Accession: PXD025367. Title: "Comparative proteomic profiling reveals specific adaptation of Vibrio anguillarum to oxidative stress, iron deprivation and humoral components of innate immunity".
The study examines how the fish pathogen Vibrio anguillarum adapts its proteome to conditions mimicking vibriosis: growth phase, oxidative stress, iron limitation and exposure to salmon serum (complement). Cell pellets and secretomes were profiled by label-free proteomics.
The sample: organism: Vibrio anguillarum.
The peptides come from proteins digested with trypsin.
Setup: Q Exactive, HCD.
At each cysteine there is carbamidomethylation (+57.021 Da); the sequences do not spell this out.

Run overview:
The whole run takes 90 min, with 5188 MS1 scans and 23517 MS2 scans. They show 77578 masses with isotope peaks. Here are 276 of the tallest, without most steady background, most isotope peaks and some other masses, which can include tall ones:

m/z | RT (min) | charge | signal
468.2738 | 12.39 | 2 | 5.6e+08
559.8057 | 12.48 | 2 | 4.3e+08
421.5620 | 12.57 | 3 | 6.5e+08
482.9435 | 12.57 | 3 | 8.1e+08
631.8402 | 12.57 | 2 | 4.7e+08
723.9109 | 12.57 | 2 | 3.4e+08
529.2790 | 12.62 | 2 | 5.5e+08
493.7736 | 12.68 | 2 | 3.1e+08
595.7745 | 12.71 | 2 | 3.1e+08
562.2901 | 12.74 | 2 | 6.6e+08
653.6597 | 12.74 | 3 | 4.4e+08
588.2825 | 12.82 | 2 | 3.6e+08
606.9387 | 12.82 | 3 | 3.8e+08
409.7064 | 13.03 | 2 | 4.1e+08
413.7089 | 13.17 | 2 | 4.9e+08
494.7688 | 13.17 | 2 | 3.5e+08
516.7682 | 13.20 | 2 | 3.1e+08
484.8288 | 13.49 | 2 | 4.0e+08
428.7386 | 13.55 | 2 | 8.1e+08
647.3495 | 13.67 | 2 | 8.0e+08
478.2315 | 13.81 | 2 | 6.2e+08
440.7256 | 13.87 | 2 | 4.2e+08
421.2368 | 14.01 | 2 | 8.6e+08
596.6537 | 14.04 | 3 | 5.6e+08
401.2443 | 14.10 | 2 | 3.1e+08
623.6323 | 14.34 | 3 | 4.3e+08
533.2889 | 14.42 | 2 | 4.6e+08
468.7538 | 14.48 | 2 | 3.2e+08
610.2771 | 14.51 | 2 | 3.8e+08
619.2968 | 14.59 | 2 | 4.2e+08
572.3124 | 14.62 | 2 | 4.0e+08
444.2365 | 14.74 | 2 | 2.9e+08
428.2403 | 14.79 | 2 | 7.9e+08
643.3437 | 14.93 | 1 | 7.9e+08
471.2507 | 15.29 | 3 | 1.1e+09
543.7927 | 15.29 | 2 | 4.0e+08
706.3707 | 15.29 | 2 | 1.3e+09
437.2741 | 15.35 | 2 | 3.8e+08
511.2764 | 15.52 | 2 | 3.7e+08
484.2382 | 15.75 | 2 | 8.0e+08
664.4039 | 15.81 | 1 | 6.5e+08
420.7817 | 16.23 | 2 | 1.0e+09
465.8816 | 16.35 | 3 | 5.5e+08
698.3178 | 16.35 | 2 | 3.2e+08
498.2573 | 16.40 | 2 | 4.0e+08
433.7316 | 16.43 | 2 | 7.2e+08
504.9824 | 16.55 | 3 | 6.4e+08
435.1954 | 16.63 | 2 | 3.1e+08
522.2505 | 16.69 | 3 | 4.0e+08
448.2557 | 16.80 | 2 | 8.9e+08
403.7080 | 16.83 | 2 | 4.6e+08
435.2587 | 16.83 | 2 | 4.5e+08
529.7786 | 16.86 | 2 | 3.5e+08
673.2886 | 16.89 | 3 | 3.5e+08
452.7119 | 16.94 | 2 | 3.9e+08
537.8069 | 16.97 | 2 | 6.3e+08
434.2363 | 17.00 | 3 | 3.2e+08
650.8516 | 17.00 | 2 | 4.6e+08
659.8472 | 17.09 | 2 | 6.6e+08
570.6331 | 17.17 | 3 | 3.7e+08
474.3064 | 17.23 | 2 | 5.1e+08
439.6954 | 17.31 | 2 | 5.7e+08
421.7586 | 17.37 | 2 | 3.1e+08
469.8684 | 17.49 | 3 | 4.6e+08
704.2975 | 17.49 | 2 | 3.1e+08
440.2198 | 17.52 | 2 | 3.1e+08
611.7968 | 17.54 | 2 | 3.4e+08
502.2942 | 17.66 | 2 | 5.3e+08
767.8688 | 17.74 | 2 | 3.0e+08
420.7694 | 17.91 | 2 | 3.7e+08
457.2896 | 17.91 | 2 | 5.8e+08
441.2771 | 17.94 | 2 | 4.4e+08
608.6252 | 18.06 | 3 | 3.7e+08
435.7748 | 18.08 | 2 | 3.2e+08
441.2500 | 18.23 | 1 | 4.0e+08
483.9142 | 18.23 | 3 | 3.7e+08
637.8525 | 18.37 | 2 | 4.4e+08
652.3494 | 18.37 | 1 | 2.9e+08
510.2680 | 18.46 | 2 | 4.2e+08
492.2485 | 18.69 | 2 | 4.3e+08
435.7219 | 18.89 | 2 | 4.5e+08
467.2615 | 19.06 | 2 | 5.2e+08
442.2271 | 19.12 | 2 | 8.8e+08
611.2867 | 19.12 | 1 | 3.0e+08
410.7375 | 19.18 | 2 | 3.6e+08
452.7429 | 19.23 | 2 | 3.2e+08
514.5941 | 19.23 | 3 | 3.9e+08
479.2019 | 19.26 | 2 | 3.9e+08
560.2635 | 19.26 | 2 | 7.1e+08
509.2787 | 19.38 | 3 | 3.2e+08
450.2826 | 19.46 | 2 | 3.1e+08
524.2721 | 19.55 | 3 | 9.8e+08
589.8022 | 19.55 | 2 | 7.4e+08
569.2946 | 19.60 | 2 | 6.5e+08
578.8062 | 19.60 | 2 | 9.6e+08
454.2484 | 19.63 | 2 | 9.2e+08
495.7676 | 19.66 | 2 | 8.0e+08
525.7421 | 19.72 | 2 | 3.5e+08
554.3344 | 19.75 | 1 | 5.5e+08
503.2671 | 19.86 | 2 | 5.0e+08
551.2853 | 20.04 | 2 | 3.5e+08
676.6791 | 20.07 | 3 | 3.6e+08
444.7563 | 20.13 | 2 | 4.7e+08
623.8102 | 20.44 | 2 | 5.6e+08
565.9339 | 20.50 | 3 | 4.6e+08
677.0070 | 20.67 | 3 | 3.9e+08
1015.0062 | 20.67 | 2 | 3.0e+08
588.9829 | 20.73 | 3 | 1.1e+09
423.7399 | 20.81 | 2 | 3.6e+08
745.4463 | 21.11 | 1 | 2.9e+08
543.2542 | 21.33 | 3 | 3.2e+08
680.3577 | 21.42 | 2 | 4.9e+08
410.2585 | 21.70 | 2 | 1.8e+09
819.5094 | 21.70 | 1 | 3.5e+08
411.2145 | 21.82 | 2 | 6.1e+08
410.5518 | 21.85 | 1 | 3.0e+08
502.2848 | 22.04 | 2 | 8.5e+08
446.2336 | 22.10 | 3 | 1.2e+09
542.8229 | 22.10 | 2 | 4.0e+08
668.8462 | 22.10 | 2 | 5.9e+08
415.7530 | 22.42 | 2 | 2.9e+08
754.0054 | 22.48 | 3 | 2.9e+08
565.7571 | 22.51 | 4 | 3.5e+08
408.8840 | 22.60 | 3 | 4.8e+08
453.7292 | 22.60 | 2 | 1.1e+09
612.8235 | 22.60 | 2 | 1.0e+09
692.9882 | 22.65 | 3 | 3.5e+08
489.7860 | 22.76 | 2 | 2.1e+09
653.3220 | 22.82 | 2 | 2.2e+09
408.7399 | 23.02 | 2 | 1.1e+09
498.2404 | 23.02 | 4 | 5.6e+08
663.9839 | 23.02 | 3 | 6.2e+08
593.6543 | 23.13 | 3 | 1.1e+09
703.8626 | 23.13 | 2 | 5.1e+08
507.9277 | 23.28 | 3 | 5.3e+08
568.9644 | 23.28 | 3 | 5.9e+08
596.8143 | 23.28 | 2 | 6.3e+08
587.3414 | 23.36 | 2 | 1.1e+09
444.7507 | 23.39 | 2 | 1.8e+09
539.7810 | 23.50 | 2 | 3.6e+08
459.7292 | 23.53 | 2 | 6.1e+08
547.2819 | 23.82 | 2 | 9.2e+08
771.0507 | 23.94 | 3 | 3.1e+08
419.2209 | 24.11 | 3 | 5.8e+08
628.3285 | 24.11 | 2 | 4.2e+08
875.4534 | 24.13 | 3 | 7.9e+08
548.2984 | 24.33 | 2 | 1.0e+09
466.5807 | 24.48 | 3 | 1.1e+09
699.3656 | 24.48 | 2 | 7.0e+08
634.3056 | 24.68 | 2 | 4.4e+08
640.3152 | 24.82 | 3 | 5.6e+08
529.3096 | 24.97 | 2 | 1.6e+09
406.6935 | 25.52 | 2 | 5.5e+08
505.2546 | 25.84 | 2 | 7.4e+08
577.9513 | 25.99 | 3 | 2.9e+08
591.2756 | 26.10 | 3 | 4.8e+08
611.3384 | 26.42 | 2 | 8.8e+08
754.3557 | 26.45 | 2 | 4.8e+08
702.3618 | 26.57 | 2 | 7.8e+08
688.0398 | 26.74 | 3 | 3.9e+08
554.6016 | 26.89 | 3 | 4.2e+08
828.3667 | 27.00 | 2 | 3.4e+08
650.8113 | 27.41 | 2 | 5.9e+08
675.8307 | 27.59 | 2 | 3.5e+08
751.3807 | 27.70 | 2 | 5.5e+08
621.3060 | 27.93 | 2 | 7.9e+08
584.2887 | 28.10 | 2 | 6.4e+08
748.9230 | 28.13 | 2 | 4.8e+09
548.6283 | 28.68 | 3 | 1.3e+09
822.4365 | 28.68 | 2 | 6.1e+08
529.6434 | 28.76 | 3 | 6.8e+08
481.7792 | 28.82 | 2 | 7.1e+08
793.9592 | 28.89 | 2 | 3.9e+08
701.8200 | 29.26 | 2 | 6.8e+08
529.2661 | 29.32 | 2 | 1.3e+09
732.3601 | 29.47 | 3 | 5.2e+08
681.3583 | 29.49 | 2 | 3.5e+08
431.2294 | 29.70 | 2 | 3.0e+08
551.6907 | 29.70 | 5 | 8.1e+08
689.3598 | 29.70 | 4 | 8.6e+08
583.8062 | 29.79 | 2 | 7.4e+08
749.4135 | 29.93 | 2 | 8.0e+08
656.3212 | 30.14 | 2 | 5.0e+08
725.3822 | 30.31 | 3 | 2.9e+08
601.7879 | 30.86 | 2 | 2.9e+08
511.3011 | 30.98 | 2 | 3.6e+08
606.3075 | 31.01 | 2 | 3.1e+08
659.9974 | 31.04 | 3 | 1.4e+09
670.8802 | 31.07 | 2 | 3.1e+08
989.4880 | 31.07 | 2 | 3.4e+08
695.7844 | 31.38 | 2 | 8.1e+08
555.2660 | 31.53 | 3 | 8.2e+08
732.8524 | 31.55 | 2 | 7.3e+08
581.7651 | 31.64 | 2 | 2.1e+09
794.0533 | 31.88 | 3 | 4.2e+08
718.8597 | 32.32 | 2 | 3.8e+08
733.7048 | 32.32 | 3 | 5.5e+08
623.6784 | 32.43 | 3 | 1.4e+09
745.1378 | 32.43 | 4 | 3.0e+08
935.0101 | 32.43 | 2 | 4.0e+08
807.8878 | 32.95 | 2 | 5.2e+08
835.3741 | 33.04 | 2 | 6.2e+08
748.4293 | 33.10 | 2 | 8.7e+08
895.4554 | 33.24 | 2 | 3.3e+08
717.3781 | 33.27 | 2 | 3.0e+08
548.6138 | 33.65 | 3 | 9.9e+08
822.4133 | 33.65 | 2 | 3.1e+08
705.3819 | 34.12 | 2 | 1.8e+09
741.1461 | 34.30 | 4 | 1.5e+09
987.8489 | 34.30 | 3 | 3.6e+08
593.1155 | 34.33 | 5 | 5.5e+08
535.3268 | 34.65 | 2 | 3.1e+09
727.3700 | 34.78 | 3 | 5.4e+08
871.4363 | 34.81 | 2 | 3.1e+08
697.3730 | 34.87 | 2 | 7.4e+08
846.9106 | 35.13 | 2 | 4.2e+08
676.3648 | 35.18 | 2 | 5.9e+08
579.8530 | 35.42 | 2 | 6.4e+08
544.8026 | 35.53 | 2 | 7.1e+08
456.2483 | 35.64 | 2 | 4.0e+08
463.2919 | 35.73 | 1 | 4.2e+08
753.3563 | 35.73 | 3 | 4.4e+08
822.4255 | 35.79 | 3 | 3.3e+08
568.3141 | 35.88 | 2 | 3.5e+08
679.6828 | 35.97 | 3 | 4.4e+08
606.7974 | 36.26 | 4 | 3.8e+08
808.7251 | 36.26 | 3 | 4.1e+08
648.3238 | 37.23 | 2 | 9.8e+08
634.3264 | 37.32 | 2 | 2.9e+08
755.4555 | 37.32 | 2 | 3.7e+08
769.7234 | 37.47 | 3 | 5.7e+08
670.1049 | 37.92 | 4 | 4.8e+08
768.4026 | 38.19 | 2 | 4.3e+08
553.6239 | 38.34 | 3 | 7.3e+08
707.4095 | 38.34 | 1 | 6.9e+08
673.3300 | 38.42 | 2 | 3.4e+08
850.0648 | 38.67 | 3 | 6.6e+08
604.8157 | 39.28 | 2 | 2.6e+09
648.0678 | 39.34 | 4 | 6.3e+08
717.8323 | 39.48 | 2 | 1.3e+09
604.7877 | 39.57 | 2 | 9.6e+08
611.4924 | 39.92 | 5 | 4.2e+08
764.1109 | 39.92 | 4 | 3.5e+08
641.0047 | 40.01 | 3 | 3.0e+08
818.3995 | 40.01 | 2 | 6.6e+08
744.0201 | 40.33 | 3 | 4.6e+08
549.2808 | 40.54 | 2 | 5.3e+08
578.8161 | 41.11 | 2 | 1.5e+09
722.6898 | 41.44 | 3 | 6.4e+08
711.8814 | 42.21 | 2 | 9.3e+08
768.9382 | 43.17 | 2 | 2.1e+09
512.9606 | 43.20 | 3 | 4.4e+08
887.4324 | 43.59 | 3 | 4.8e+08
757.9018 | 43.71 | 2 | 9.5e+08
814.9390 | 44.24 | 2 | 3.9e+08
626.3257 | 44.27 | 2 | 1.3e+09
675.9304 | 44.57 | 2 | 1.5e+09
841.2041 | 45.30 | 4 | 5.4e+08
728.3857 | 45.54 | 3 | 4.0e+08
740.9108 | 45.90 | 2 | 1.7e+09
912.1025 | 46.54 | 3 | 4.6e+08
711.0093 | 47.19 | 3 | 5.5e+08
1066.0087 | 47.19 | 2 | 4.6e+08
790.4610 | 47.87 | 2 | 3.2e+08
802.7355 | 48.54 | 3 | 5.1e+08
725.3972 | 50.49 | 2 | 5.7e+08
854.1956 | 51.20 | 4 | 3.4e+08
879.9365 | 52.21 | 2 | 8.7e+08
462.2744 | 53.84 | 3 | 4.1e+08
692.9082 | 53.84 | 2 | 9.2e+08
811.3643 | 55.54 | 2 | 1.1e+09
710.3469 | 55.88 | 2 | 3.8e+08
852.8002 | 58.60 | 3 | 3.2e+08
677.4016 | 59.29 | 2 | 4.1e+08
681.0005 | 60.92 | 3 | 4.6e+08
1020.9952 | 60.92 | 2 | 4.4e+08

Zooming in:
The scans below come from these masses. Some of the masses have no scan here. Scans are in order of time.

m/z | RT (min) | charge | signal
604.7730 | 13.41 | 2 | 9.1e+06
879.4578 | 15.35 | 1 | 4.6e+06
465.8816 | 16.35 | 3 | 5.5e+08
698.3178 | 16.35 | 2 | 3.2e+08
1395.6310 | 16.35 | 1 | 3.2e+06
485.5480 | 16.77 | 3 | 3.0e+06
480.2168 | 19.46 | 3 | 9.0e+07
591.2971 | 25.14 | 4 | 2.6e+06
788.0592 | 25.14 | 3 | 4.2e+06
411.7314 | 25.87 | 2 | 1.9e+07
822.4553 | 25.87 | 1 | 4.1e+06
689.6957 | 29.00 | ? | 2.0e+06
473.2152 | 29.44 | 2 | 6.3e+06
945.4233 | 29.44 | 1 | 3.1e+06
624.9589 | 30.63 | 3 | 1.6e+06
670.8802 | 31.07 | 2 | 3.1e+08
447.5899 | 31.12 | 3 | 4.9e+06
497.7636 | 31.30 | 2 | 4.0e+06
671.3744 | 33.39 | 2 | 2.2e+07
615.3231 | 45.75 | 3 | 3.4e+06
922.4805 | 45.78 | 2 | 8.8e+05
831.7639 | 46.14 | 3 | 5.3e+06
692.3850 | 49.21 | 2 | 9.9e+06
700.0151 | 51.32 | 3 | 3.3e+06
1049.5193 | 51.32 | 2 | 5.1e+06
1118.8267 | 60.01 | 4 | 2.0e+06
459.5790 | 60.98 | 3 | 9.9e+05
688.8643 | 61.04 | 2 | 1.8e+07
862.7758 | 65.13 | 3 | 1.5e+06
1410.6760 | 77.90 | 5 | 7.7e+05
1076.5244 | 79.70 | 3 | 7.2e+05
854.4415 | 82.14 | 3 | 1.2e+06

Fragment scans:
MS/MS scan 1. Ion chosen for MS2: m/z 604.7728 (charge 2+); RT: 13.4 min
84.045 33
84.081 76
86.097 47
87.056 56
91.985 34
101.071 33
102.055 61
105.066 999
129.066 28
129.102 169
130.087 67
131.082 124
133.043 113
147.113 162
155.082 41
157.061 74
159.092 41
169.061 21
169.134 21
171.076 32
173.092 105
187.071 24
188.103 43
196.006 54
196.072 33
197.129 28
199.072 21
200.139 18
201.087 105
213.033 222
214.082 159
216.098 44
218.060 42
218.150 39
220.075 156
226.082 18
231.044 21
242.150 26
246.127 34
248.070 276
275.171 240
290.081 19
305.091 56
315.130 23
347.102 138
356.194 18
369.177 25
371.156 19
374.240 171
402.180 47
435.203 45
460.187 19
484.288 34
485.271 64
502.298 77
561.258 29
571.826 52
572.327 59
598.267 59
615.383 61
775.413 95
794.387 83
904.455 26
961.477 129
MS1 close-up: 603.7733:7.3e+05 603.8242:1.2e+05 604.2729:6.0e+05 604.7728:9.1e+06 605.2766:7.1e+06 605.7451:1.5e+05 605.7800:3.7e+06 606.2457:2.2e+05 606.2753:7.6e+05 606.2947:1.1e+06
Likeliest peptide: SCGECIQVGAK, very strong
Ions assigned:
84.045,imm. E-H2O
84.081,imm. K-NH3
86.097,imm. L/I
101.071,imm. Q
102.055,imm. E
129.102,y1-H2O
130.087,y1-NH3
133.043,imm. C(cam)
147.113,y1
200.139,y2-H2O
218.150,y2
220.075,a2
248.070,b2
275.171,y3
305.091,b3
347.102,int(CGE)
356.194,int(QVGA)
374.240,y4
402.180,int(CIQ)
460.187,int(GECI)
485.271,y5-NH3
502.298,y5
561.258,y10^2
615.383,y6
775.413,y7
904.455,y8
961.477,y9

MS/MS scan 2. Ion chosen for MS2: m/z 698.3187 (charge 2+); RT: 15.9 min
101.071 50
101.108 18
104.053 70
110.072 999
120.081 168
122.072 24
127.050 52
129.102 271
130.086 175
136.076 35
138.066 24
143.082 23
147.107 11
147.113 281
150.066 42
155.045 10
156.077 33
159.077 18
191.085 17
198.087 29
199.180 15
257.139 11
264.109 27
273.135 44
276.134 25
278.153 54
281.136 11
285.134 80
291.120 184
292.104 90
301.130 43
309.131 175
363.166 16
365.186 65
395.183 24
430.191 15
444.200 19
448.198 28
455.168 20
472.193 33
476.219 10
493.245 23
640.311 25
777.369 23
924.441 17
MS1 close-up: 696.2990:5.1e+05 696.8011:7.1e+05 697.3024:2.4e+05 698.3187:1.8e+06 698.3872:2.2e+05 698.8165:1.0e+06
Likeliest peptide: GNHYFHFQSMK, very strong
Ions assigned:
101.071,imm. Q
101.108,imm. K
104.053,imm. M
110.072,imm. H
120.081,imm. F
129.102,y1-H2O
130.086,y1-NH3
136.076,imm. Y
147.113,y1
155.045,b2-NH3
257.139,int(FH-CO)
276.134,int(FQ)
278.153,y2
281.136,a3
285.134,int(FH)
291.120,b3-H2O
292.104,b3-NH3
301.130,b5-H2O^2
309.131,b3
363.166,int(FQS)
365.186,y3
444.200,a4
448.198,int(HYF)
455.168,b4-NH3
472.193,b4
476.219,y4-NH3
493.245,y4
640.311,y5
777.369,y6
924.441,y7

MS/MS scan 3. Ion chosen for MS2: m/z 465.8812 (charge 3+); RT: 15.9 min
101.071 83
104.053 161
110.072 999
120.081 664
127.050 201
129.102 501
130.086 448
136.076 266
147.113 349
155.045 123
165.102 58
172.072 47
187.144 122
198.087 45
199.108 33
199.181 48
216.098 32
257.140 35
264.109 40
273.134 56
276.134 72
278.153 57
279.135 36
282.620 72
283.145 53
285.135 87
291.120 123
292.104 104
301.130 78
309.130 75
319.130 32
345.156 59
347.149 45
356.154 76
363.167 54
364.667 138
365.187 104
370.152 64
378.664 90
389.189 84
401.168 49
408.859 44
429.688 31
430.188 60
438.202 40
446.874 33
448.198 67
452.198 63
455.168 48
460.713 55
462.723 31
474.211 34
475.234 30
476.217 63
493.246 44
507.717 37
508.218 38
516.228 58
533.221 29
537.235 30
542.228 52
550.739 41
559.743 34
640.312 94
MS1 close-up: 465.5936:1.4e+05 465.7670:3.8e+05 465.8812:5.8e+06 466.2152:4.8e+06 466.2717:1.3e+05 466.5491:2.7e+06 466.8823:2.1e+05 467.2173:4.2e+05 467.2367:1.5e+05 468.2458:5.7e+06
The same neutral mass as scan 2, at another charge and at about the same time. Recurring here: scan 2's b3, y1, y2, y3, y4 and y5.
Likeliest peptide: GNHYFHFQSMK, very strong
Ions assigned:
101.071,imm. Q
104.053,imm. M
110.072,imm. H
120.081,imm. F
129.102,y1-H2O
130.086,y1-NH3
136.076,imm. Y
147.113,y1
155.045,b2-NH3
172.072,b2
198.087,int(QS-H2O)
216.098,int(QS)
257.140,int(FH-CO)
276.134,int(FQ)
278.153,y2
285.135,int(FH)
291.120,b3-H2O
292.104,b3-NH3
301.130,b5-H2O^2
309.130,b3
345.156,int(FQS-H2O)
363.167,int(FQS)
365.187,y3
370.152,b6-NH3^2
378.664,b6^2
389.189,y6^2
408.859,y9^3
446.874,y10^3
448.198,int(HYF)
452.198,b7^2
455.168,b4-NH3
462.723,y7^2
475.234,y4-H2O
476.217,y4-NH3
493.246,y4
507.717,b8-NH3^2
508.218,b8-NH3^2 M+1
516.228,b8^2
550.739,b9-H2O^2
559.743,b9^2
640.312,y5

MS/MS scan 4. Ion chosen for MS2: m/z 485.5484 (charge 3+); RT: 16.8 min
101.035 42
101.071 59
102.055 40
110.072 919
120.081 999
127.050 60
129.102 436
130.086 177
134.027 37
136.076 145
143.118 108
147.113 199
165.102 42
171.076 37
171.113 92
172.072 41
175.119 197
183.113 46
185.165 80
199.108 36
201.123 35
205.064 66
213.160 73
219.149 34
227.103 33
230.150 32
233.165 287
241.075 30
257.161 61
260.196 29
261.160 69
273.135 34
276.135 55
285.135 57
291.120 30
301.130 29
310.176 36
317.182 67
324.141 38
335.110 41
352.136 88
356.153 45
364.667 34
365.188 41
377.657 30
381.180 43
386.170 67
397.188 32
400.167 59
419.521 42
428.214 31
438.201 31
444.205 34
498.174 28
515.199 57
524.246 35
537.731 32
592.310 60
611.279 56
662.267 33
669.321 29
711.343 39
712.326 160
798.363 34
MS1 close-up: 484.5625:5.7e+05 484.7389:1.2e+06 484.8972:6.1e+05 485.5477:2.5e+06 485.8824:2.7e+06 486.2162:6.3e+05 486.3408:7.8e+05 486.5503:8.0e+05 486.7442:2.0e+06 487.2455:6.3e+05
Likeliest peptide: (+43.01)-GNHYFHFQSM(+15.99)K, moderate
Ions assigned:
101.035,b1
101.071,imm. Q
110.072,imm. H
120.081,imm. F
129.102,y1-H2O
130.086,y1-NH3
136.076,imm. Y
147.113,y1
230.150,y2-CH4SO
273.135,int(HY-CO)
276.135,int(FQ)
285.135,int(FH)
301.130,int(HY)
317.182,y3-CH4SO
324.141,a3
335.110,b3-NH3
352.136,b3
365.188,y6-CH4SO^2
381.180,y3
397.188,y6^2
400.167,b6^2
498.174,b4-NH3
515.199,b4
537.731,b8^2
592.310,y5-CH4SO
662.267,b5

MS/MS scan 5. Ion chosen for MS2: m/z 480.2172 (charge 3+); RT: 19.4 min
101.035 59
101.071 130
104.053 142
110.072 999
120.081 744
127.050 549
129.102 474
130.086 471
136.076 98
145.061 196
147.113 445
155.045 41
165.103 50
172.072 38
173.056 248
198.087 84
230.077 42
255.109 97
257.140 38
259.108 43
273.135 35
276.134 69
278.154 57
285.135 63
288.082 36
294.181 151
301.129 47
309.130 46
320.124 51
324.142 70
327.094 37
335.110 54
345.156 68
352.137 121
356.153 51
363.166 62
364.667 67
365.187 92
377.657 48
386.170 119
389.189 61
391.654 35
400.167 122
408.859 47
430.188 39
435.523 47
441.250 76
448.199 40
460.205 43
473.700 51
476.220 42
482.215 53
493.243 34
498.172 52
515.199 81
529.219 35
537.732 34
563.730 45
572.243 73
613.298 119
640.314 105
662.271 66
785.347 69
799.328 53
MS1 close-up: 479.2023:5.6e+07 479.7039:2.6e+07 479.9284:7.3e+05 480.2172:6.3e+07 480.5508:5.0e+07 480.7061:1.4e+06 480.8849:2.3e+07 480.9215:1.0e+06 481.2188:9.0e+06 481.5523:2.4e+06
Likeliest peptide: (+43.01)-GNHYFHFQSMK, weak
Ions assigned:
101.035,b1
101.071,imm. Q
104.053,imm. M
110.072,imm. H
120.081,imm. F
129.102,y1-H2O
130.086,y1-NH3
136.076,imm. Y
147.113,y1
257.140,int(FH-CO)
273.135,int(HY-CO)
276.134,int(FQ)
278.154,y2
285.135,int(FH)
301.129,int(HY)
324.142,a3
335.110,b3-NH3
345.156,int(FQS-H2O)
352.137,b3
363.166,int(FQS)
365.187,y3
389.189,y6^2
391.654,b6-NH3^2
400.167,b6^2
408.859,y9^3
448.199,int(HYF)
473.700,b7^2
476.220,y4-NH3
493.243,y4
498.172,b4-NH3
515.199,b4
529.219,b8-NH3^2
537.732,b8^2
572.243,b9-H2O^2
640.314,y5
662.271,b5
799.328,b6

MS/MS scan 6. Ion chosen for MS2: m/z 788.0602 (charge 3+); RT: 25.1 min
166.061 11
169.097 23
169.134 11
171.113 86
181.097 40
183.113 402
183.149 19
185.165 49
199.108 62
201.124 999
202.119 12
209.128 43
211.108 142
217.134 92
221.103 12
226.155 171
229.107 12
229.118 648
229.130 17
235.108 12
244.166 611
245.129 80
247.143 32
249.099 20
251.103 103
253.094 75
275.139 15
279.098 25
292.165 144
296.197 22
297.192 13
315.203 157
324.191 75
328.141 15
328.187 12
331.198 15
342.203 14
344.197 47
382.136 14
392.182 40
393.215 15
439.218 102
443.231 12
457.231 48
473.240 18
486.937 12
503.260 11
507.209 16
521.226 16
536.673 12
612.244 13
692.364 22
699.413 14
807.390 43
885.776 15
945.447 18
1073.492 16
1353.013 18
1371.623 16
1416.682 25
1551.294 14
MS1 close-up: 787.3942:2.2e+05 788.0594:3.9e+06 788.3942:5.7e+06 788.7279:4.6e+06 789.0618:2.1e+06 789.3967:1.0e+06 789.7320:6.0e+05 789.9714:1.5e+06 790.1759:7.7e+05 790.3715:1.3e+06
Likeliest peptide: EVIDYKPTPFVEHDFTEAPK, strong
Ions assigned:
169.097,int(AP)
171.113,int(PT-CO)
181.097,int(PT-H2O)
199.108,int(PT)
201.124,a2
211.108,b2-H2O
217.134,int(PF-CO)
226.155,y2-H2O
229.118,b2
244.166,y2
245.129,int(PF)
247.143,int(FV)
251.103,int(DY-CO)
253.094,int(HD)
279.098,int(DY)
292.165,int(YK)
297.192,y3-H2O
315.203,y3
324.191,b3-H2O
328.187,int(VID)
342.203,b3
344.197,int(PFV)
382.136,int(EHD)
392.182,int(IDY)
439.218,b4-H2O
443.231,int(PTPF)
457.231,b4
473.240,int(PFVE)
692.364,y6
807.390,y7
1073.492,y9
1416.682,y12

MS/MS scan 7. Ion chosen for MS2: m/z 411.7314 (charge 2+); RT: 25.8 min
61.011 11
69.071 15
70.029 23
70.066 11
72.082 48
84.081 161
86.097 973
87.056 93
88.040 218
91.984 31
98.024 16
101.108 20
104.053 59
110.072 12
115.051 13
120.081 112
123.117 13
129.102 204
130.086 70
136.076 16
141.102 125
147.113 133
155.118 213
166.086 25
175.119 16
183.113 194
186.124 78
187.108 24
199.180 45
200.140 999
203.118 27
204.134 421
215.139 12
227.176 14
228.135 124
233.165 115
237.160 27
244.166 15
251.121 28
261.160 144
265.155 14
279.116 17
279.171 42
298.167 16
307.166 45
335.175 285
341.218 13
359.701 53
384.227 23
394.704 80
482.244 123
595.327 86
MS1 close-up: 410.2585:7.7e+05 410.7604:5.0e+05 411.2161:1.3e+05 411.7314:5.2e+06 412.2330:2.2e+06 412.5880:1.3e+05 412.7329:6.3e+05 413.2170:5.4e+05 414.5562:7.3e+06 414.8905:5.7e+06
Likeliest peptide: NILFMGK, very strong
Ions assigned:
84.081,imm. K-NH3
86.097,imm. L/I
87.056,a1
101.108,imm. K
104.053,imm. M
120.081,imm. F
129.102,y1-H2O
130.086,y1-NH3
147.113,y1
186.124,y2-H2O
187.108,y2-NH3
199.180,int(IL-CO)
200.140,a2
204.134,y2
227.176,int(IL)
228.135,b2
233.165,int(LF-CO)
251.121,int(FM-CO)
261.160,int(LF)
279.116,int(FM)
298.167,y5^2
335.175,y3
341.218,b3
482.244,y4
595.327,y5

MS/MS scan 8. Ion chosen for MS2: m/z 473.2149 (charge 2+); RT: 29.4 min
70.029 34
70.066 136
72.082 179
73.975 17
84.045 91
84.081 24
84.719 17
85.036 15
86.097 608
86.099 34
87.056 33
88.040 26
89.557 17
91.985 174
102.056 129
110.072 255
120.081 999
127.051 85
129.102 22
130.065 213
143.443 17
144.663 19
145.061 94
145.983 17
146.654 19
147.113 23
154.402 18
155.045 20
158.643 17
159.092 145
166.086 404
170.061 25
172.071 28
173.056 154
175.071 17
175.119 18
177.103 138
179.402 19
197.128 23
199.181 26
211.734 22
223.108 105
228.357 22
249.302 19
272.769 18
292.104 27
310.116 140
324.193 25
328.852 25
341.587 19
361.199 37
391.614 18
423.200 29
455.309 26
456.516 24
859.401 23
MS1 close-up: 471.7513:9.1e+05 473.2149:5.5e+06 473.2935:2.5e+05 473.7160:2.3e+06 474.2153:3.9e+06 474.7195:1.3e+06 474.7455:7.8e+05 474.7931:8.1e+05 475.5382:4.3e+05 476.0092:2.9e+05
Likeliest peptide: GDHLWNGF, strong
Ions assigned:
86.097,imm. L/I
87.056,imm. N
88.040,imm. D
110.072,imm. H
120.081,imm. F
145.061,a2
155.045,b2-H2O
159.092,imm. W
166.086,y1
172.071,int(NG)
173.056,b2
223.108,y2
292.104,b3-H2O
310.116,b3
423.200,b4

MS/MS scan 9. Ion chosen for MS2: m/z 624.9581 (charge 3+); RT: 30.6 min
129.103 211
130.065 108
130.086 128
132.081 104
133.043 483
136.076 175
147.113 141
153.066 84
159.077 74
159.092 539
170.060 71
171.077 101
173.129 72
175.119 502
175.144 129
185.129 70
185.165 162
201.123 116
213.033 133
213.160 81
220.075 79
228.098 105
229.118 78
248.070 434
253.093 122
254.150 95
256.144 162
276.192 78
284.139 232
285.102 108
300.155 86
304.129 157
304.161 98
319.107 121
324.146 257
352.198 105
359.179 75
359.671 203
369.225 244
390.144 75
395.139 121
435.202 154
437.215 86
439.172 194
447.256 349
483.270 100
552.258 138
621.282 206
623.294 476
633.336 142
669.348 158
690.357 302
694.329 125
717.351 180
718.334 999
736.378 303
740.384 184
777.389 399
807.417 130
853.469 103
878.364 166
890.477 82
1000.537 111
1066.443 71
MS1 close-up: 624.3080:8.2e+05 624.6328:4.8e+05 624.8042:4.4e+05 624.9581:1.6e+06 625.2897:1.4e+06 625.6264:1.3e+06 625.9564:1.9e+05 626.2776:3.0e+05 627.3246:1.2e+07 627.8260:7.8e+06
Likeliest peptide: WHDIAIASTCPWMQ(+0.98)R, very strong
Ions assigned:
133.043,imm. C(cam)
159.092,imm. W
175.119,y1
300.155,int(DIA)
304.161,y2
324.146,b2
359.671,y5^2
435.202,y3
437.215,int(HDIA)
439.172,b3
552.258,b4
621.282,y4
623.294,b5
718.334,y5
736.378,b6
807.417,b7
878.364,y6
1066.443,y8

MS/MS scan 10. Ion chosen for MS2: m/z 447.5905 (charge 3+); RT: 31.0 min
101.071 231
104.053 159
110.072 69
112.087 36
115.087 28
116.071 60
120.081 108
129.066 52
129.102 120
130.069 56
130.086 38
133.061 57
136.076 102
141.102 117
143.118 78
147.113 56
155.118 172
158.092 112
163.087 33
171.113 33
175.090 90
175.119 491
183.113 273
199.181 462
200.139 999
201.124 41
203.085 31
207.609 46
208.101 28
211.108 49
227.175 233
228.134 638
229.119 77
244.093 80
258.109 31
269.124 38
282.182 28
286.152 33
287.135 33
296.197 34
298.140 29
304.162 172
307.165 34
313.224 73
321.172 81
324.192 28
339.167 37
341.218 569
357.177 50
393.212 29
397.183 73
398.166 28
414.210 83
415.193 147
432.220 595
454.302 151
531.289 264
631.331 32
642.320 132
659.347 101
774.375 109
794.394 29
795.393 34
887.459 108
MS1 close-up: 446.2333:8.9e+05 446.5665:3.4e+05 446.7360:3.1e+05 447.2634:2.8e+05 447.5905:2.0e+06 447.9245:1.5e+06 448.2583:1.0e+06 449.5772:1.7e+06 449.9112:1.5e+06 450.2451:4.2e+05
Likeliest peptide: NILILDQVQER, very strong
Ions assigned:
101.071,imm. Q
112.087,imm. R-NH3
158.092,y1-NH3
175.119,y1
199.181,int(IL-CO)
200.139,a2
201.124,int(LD-CO)
207.609,y3-H2O^2
208.101,y3-NH3^2
211.108,b2-NH3
227.175,int(IL)
228.134,b2
229.119,int(LD)
244.093,int(DQ)
258.109,int(QE)
286.152,y2-H2O
287.135,y2-NH3
304.162,y2
313.224,a3
321.172,y5-H2O^2
324.192,b3-NH3
341.218,b3
357.177,int(LDQ)
414.210,y3-H2O
415.193,y3-NH3
432.220,y3
454.302,b4
531.289,y4
642.320,y5-NH3
659.347,y5
774.375,y6
887.459,y7

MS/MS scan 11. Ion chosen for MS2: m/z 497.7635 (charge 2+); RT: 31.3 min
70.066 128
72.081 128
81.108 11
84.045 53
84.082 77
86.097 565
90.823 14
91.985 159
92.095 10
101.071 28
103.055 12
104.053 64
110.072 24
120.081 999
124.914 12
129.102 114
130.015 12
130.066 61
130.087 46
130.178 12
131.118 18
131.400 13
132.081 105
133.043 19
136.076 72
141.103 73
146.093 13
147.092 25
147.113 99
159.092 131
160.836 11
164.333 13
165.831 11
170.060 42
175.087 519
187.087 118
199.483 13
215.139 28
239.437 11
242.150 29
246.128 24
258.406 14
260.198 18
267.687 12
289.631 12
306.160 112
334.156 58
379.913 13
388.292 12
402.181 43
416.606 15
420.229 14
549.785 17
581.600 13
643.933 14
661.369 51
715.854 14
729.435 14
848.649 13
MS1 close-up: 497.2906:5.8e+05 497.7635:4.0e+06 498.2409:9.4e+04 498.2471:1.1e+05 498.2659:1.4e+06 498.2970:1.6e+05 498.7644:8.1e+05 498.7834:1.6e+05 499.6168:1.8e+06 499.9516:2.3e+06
Likeliest peptide: unidentified

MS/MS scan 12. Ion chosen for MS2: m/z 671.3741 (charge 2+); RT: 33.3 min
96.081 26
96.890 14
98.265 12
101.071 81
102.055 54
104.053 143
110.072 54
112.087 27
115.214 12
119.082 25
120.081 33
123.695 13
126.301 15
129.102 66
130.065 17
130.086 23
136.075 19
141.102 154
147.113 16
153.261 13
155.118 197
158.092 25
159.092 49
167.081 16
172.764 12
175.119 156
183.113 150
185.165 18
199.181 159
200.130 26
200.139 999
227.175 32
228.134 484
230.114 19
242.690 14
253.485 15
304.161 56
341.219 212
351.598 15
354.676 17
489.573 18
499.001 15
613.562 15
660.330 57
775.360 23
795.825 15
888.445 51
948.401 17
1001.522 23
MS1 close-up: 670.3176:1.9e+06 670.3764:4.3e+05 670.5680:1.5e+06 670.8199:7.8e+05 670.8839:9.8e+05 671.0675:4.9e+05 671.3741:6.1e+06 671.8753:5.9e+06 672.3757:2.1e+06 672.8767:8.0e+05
Compared with scan 10, the neutral mass is about 0.98 Da heavier. The peaks in common include that scan's b2, b3, y1 and y2. Shifted by that mass: scan 10's y5 to 660.330, y6 to 775.360, y7 to 888.445.
Likeliest peptide: NILILDQVQ(+0.98)ER, weak or NILILDQ(+0.98)VQER, weak
Ions assigned (best match):
101.071,imm. Q
102.055,imm. E
112.087,imm. R-NH3
158.092,y1-NH3
175.119,y1
199.181,int(IL-CO)
200.139,a2
227.175,int(IL)
228.134,b2
304.161,y2
341.219,b3
660.330,y5
775.360,y6
888.445,y7
1001.522,y8

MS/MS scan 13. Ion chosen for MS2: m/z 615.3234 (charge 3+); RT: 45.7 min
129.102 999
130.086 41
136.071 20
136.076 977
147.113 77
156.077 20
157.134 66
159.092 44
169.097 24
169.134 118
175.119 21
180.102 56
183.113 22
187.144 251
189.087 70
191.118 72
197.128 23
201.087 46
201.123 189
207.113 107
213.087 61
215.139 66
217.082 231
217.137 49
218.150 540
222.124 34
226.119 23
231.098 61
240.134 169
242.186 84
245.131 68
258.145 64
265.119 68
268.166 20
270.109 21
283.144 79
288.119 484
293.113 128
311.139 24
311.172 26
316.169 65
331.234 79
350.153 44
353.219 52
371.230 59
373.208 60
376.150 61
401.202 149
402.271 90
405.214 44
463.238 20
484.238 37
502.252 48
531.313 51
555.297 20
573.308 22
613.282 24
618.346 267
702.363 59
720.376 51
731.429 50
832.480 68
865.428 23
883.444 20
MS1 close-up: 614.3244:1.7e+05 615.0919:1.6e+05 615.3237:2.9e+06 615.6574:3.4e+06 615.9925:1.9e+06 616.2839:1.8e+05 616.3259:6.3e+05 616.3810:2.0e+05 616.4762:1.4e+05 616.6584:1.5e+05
Likeliest peptide: EKLMAFYETISQ(+0.98)AIKA, very strong
Ions assigned:
136.076,imm. Y
187.144,int(TI-CO)
189.087,int(SQ(+0.98)-CO)
197.128,int(TI-H2O)
201.087,int(Q(+0.98)A)
201.123,y2-NH3
213.087,int(ET-H2O)
215.139,int(TI)
217.082,int(SQ(+0.98))
217.137,int(LM-CO)
218.150,y2
231.098,int(ET)
240.134,b2-H2O
242.186,int(KL)
245.131,int(LM)
258.145,b2
265.119,int(YE-CO)
270.109,int(SQ(+0.98)A-H2O)
283.144,int(FY-CO)
288.119,int(SQ(+0.98)A)
293.113,int(YE)
311.139,int(FY)
316.169,int(LMA)
331.234,y3
350.153,int(MAF)
353.219,b3-H2O
371.230,b3
401.202,int(ISQ(+0.98)A)
402.271,y4
463.238,int(LMAF)
531.313,y5
555.297,b5-H2O
573.308,b5
618.346,y6
702.363,b6-H2O
720.376,b6
731.429,y7
832.480,y8
865.428,b7-H2O
883.444,b7

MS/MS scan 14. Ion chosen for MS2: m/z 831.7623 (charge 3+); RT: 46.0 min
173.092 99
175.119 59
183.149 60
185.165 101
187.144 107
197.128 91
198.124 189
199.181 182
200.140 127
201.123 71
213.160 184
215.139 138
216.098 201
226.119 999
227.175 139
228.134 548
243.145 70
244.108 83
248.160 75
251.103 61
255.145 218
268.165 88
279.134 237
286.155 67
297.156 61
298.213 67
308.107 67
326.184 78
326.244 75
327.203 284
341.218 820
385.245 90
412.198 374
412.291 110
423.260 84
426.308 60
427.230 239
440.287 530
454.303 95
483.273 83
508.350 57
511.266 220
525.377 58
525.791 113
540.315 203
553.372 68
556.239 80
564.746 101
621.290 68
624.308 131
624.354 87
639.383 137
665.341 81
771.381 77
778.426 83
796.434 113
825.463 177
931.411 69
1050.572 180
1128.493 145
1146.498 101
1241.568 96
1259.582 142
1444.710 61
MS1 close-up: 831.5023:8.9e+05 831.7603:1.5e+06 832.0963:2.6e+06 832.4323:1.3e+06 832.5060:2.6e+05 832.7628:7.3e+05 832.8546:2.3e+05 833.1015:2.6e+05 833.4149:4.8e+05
Likeliest peptide: TNTGIHFCGGTLIAPQWVLTAVH, very strong
Ions assigned:
216.098,b2
255.145,y2
297.156,int(APQ)
298.213,int(LIA)
326.184,y3
385.245,int(GTLI)
412.198,int(PQW)
427.230,y4
511.266,int(PQWV)
525.791,y9^2
540.315,y5
564.746,b11-H2O^2
621.290,b12-H2O^2
624.308,b6
624.354,int(PQWVL)
639.383,y6
771.381,b7
825.463,y7
931.411,b8
1050.572,y9
1128.493,b11-H2O
1146.498,b11
1241.568,b12-H2O
1259.582,b12

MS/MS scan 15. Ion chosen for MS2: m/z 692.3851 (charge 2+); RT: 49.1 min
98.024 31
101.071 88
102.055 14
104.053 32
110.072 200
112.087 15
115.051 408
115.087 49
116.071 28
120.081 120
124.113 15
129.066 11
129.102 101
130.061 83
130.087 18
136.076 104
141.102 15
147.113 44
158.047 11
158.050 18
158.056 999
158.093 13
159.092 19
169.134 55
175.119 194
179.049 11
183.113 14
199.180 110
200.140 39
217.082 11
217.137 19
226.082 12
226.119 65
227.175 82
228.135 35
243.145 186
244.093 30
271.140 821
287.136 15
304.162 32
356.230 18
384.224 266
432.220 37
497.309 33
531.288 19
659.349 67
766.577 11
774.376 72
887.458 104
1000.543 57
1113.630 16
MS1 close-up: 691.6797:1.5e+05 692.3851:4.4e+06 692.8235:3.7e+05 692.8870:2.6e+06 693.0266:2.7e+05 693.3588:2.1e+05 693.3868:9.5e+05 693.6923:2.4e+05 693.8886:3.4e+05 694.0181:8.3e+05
Compared with scan 10, the neutral mass is about 43.01 Da heavier. Recurring here: that scan's y1, y2, y3, y4, y5, y6 and y7. Moved by the same mass: scan 10's b2 to 271.140, b3 to 384.224, b4 to 497.309.
Likeliest peptide: (+43.01)-NILILDQVQER, strong
Ions assigned:
101.071,imm. Q
102.055,imm. E
112.087,imm. R-NH3
130.061,a1
158.056,b1
158.093,y1-NH3
175.119,y1
199.180,int(IL-CO)
200.140,int(QV-CO)
227.175,int(IL)
228.135,int(QV)
243.145,a2
244.093,int(DQ)
271.140,b2
287.136,y2-NH3
304.162,y2
356.230,a3
384.224,b3
432.220,y3
497.309,b4
531.288,y4
659.349,y5
774.376,y6
887.458,y7
1000.543,y8
1113.630,y9

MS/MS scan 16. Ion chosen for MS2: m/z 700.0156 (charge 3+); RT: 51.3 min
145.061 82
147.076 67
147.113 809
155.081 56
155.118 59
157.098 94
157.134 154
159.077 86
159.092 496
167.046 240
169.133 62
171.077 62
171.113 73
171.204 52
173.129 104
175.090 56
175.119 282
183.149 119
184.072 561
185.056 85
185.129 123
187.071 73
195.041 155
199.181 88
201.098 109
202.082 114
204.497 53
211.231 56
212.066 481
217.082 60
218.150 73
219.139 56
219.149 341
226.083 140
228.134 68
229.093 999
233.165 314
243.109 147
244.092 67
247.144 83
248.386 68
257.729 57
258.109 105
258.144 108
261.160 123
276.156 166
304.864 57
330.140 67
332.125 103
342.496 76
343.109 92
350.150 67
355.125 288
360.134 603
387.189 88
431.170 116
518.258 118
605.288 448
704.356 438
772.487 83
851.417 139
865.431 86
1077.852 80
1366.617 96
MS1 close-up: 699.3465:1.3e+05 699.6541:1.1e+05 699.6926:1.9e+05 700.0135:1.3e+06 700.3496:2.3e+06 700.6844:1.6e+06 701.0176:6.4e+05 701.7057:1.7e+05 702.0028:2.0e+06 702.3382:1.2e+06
Likeliest peptide: NNMAIFSDAGLLFVSNQEK, very strong
Ions assigned:
147.113,y1
157.134,int(AI-CO)
159.077,int(DA-CO)
171.113,int(GL)
184.072,int(SN-H2O)
185.129,int(AI)
187.071,int(DA)
201.098,a2
202.082,int(SN)
212.066,b2-NH3
219.149,int(FV-CO)
229.093,b2
233.165,int(IF-CO)
243.109,int(NQ)
244.092,int(DAG)
247.144,int(FV)
258.109,int(QE)
258.144,y2-H2O
261.160,int(IF)
276.156,y2
330.140,int(SNQ)
343.109,b3-NH3
360.134,b3
387.189,y3-NH3
431.170,b4
518.258,y4
605.288,y5
704.356,y6
851.417,y7

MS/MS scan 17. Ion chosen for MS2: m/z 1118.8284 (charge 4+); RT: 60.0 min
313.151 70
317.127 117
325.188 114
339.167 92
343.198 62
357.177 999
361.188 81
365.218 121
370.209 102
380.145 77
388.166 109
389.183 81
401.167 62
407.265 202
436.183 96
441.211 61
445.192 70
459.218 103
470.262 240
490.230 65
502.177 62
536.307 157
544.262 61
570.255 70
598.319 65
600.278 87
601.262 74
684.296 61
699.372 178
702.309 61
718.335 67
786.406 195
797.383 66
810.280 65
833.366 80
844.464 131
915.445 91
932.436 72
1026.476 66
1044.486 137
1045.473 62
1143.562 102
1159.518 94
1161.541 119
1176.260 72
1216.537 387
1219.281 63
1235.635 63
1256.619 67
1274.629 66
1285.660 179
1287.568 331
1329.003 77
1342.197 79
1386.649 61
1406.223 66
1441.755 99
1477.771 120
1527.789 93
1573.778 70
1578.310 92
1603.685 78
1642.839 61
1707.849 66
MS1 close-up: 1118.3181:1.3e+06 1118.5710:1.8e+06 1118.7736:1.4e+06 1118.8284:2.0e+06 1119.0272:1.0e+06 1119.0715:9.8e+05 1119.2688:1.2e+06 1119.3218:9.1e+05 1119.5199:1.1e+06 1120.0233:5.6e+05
Likeliest peptide: DLQIQTTQQMQTTAAQITALLQQVQDKEDEIDRVQAENK picked at isotope +2, strong
Ions assigned:
325.188,int(IQT-H2O)
339.167,b3-H2O
343.198,int(IQT)
357.177,b3
370.209,int(QIQ)
388.166,int(QQM)
459.218,int(QTTQ)
470.262,b4
598.319,b5
699.372,b6
844.464,y7
1285.660,y22^2
1342.197,y23^2
1406.223,y24^2
1441.755,y25^2
1527.789,y27^2
1573.778,y13
1578.310,y28^2
1707.849,y30^2

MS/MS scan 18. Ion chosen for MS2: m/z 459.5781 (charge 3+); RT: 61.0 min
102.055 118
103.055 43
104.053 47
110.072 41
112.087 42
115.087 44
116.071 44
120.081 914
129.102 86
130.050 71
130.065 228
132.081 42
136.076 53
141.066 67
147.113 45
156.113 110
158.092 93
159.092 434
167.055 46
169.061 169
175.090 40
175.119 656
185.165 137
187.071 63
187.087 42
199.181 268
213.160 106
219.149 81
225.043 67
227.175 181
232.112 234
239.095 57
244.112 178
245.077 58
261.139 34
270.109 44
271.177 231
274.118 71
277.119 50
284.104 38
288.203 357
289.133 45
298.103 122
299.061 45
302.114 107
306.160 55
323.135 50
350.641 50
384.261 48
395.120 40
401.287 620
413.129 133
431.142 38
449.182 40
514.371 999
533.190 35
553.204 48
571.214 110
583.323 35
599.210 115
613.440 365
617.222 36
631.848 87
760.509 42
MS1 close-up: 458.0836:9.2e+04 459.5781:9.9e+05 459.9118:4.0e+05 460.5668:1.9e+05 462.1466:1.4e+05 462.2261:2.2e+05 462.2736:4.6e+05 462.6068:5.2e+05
Likeliest peptide: EGEDWFVLILR, very strong
Ions assigned:
102.055,a1
112.087,imm. R-NH3
120.081,imm. F
158.092,y1-NH3
159.092,imm. W
169.061,b2-H2O
175.119,y1
185.165,int(VL-CO)
187.071,b2
199.181,int(LI-CO)
213.160,int(VL)
227.175,int(LI)
245.077,int(ED)
271.177,y2-NH3
274.118,int(DW-CO)
288.203,y2
298.103,b3-H2O
302.114,int(DW)
384.261,y3-NH3
401.287,y3
413.129,b4-H2O
431.142,b4
449.182,int(DWF)
514.371,y4
599.210,b5-H2O
613.440,y5
617.222,b5
760.509,y6

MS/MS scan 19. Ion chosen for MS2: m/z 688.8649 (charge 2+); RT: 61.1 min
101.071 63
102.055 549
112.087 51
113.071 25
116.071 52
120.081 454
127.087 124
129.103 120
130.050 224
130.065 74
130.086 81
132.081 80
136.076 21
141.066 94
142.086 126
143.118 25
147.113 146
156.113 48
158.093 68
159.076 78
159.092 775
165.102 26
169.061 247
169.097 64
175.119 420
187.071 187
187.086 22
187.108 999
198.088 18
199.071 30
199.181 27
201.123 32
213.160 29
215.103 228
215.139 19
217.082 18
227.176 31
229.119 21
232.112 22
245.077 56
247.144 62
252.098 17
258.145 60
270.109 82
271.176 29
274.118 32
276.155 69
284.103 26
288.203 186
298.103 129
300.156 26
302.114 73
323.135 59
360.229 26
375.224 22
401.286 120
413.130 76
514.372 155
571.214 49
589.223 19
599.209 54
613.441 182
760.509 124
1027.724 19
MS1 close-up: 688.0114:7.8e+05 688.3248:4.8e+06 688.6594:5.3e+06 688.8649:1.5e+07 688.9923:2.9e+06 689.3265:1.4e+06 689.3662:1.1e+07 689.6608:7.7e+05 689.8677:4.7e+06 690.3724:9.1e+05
The same neutral mass as scan 18, in a different charge state and at about the same time. Recurring here: scan 18's b2, y1, y2, y3, y4, y5 and y6.
Likeliest peptide: EGEDWFVLILR, very strong
Ions assigned:
102.055,a1
112.087,imm. R-NH3
120.081,imm. F
158.093,y1-NH3
159.076,a2
159.092,imm. W
169.061,b2-H2O
175.119,y1
187.071,b2
199.181,int(LI-CO)
213.160,int(VL)
217.082,int(ED-CO)
227.176,int(LI)
245.077,int(ED)
247.144,int(FV)
271.176,y2-NH3
274.118,int(DW-CO)
288.203,y2
298.103,b3-H2O
302.114,int(DW)
360.229,int(FVL)
401.286,y3
413.130,b4-H2O
514.372,y4
599.209,b5-H2O
613.441,y5
760.509,y6

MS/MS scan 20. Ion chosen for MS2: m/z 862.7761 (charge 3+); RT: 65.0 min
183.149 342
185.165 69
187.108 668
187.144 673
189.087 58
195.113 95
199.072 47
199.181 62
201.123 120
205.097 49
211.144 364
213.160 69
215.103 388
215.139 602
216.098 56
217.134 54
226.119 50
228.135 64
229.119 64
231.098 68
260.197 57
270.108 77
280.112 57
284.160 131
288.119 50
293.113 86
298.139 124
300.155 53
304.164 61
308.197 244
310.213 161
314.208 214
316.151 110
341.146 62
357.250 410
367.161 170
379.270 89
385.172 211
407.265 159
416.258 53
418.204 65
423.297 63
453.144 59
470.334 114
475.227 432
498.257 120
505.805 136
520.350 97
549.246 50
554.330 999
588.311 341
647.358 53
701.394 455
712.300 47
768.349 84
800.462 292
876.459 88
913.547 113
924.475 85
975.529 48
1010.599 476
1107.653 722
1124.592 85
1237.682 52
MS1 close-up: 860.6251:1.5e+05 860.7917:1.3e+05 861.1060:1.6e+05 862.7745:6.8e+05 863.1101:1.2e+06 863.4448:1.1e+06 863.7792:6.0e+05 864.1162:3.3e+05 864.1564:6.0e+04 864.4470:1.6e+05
Likeliest peptide: TIVFGFGGTYECFPPLVLIGNER, very strong
Ions assigned:
183.149,int(PL-CO)
185.165,int(IV-CO)
187.144,a2
195.113,int(PP)
205.097,int(FG)
211.144,int(PL)
213.160,int(IV)
215.139,b2
216.098,int(GGT)
293.113,int(YE)
304.164,y2
308.197,int(PPL)
310.213,int(PLV)
314.208,b3
407.265,int(PPLV)
418.204,y3
423.297,int(PLVL)
453.144,int(YEC)
475.227,y4
505.805,y9^2
520.350,int(PPLVL)
554.330,y10^2
588.311,y5
647.358,b6-H2O
701.394,y6
800.462,y7
913.547,y8
1010.599,y9
1107.653,y10

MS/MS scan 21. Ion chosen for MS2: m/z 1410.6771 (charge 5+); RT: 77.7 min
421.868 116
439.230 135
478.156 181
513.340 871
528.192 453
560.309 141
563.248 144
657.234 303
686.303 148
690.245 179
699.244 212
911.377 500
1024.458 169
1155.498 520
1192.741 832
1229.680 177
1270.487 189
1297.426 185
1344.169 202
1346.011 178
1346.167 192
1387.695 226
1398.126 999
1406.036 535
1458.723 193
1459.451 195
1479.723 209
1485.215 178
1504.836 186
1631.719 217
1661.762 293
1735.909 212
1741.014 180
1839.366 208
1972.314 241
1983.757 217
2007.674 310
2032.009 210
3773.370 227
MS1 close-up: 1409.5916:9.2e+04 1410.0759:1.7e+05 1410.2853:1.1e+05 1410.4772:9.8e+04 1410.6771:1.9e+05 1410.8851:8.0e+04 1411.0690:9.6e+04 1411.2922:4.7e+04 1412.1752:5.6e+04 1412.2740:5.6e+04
Likeliest peptide: unidentified

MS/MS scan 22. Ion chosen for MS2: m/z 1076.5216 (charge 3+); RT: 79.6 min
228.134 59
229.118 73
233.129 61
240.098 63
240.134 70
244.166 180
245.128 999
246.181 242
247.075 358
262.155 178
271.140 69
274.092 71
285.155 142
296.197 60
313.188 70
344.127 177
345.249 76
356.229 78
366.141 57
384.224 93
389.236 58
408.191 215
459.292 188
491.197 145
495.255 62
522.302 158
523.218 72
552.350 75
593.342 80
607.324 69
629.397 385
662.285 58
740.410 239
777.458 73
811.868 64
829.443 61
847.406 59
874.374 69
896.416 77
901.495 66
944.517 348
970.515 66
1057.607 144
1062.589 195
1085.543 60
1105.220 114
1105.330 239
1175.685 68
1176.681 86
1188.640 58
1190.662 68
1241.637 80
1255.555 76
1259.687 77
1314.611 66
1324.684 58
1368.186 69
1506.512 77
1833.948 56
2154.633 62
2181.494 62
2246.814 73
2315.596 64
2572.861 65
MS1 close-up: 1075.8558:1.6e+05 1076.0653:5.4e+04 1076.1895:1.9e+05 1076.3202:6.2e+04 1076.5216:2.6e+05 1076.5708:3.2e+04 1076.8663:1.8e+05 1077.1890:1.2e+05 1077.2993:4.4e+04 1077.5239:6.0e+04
Likeliest peptide: DMPFYGGLCAFMHSGPVVAMIWEGLNVVK picked at isotope +2, strong
Ions assigned:
228.134,int(GGL)
246.181,y2
247.075,b2
285.155,int(GLN)
296.197,int(PVV)
313.188,int(NVV)
344.127,b3
345.249,y3
384.224,int(GLNV)
408.191,int(PFY)
459.292,y4
491.197,b4
629.397,y6
944.517,y8
1057.607,y9
1188.640,y10
1259.687,y11
1368.186,y25^2

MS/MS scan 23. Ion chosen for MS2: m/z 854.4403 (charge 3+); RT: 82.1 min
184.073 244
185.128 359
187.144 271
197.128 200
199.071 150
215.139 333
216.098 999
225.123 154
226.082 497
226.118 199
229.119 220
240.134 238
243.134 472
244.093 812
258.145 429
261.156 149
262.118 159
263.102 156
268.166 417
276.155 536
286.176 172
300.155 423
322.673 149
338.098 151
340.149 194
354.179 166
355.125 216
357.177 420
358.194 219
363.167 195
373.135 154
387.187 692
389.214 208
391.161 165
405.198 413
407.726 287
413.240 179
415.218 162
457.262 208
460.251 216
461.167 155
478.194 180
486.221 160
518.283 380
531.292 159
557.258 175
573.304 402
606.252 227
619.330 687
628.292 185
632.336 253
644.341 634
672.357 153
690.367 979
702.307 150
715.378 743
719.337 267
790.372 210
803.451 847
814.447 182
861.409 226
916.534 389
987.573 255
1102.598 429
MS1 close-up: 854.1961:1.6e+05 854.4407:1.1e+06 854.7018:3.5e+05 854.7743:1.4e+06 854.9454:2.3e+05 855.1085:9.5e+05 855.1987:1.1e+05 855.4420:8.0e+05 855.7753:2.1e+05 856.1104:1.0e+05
Likeliest peptide: TNFDQIAALENELDALIATIEEK, very strong
Ions assigned:
185.128,int(IA)
187.144,int(TI-CO)
197.128,int(TI-H2O)
199.071,b2-NH3
215.139,int(TI)
216.098,b2
225.123,int(LE-H2O)
229.119,int(LD)
243.134,int(LE)
244.093,int(DQ)
258.145,y2-H2O
262.118,int(NF)
263.102,int(FD)
268.166,int(IAT-H2O)
276.155,y2
286.176,int(IAT)
300.155,int(LDA)
355.125,int(ENE-H2O)
357.177,int(DQI)
363.167,b3
373.135,int(ENE)
387.187,y3-H2O
391.161,int(FDQ)
405.198,y3
413.240,int(LDAL)
415.218,int(ATIE)
461.167,b4-NH3
478.194,b4
486.221,int(LENE)
518.283,y4
606.252,b5
619.330,y5
672.357,y6-H2O
690.367,y6
702.307,b6-NH3
719.337,b6
790.372,b7
803.451,y7
861.409,b8
916.534,y8
987.573,y9
1102.598,y10

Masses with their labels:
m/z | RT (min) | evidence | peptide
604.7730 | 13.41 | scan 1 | SCGECIQVGAK
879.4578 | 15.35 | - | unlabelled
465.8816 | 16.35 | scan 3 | GNHYFHFQSMK
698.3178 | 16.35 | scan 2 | GNHYFHFQSMK
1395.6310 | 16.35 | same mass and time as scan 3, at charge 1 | GNHYFHFQSMK
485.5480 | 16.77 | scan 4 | (+43.01)-GNHYFHFQSM(+15.99)K (uncertain)
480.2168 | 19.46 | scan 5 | (+43.01)-GNHYFHFQSMK (only a guess)
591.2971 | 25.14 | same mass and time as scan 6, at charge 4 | EVIDYKPTPFVEHDFTEAPK
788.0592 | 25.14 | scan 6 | EVIDYKPTPFVEHDFTEAPK
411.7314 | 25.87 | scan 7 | NILFMGK
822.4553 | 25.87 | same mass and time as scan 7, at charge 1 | NILFMGK
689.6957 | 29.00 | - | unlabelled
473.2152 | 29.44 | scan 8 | GDHLWNGF
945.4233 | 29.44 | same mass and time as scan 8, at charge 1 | GDHLWNGF
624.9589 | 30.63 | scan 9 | WHDIAIASTCPWMQ(+0.98)R
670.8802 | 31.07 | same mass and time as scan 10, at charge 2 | NILILDQVQER
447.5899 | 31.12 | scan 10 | NILILDQVQER
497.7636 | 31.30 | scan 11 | unlabelled
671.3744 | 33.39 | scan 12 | NILILDQVQ(+0.98)ER (site uncertain)
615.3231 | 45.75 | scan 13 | EKLMAFYETISQ(+0.98)AIKA
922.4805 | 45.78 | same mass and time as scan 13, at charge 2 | EKLMAFYETISQ(+0.98)AIKA
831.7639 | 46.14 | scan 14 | TNTGIHFCGGTLIAPQWVLTAVH
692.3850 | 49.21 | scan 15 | (+43.01)-NILILDQVQER
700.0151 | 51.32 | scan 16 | NNMAIFSDAGLLFVSNQEK
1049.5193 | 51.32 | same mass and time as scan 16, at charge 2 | NNMAIFSDAGLLFVSNQEK
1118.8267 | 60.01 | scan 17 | DLQIQTTQQMQTTAAQITALLQQVQDKEDEIDRVQAENK picked at isotope +2
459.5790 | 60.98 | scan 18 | EGEDWFVLILR
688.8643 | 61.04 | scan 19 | EGEDWFVLILR
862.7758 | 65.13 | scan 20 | TIVFGFGGTYECFPPLVLIGNER
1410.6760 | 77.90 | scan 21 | unlabelled
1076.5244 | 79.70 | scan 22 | DMPFYGGLCAFMHSGPVVAMIWEGLNVVK picked at isotope +2
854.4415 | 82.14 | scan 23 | TNFDQIAALENELDALIATIEEK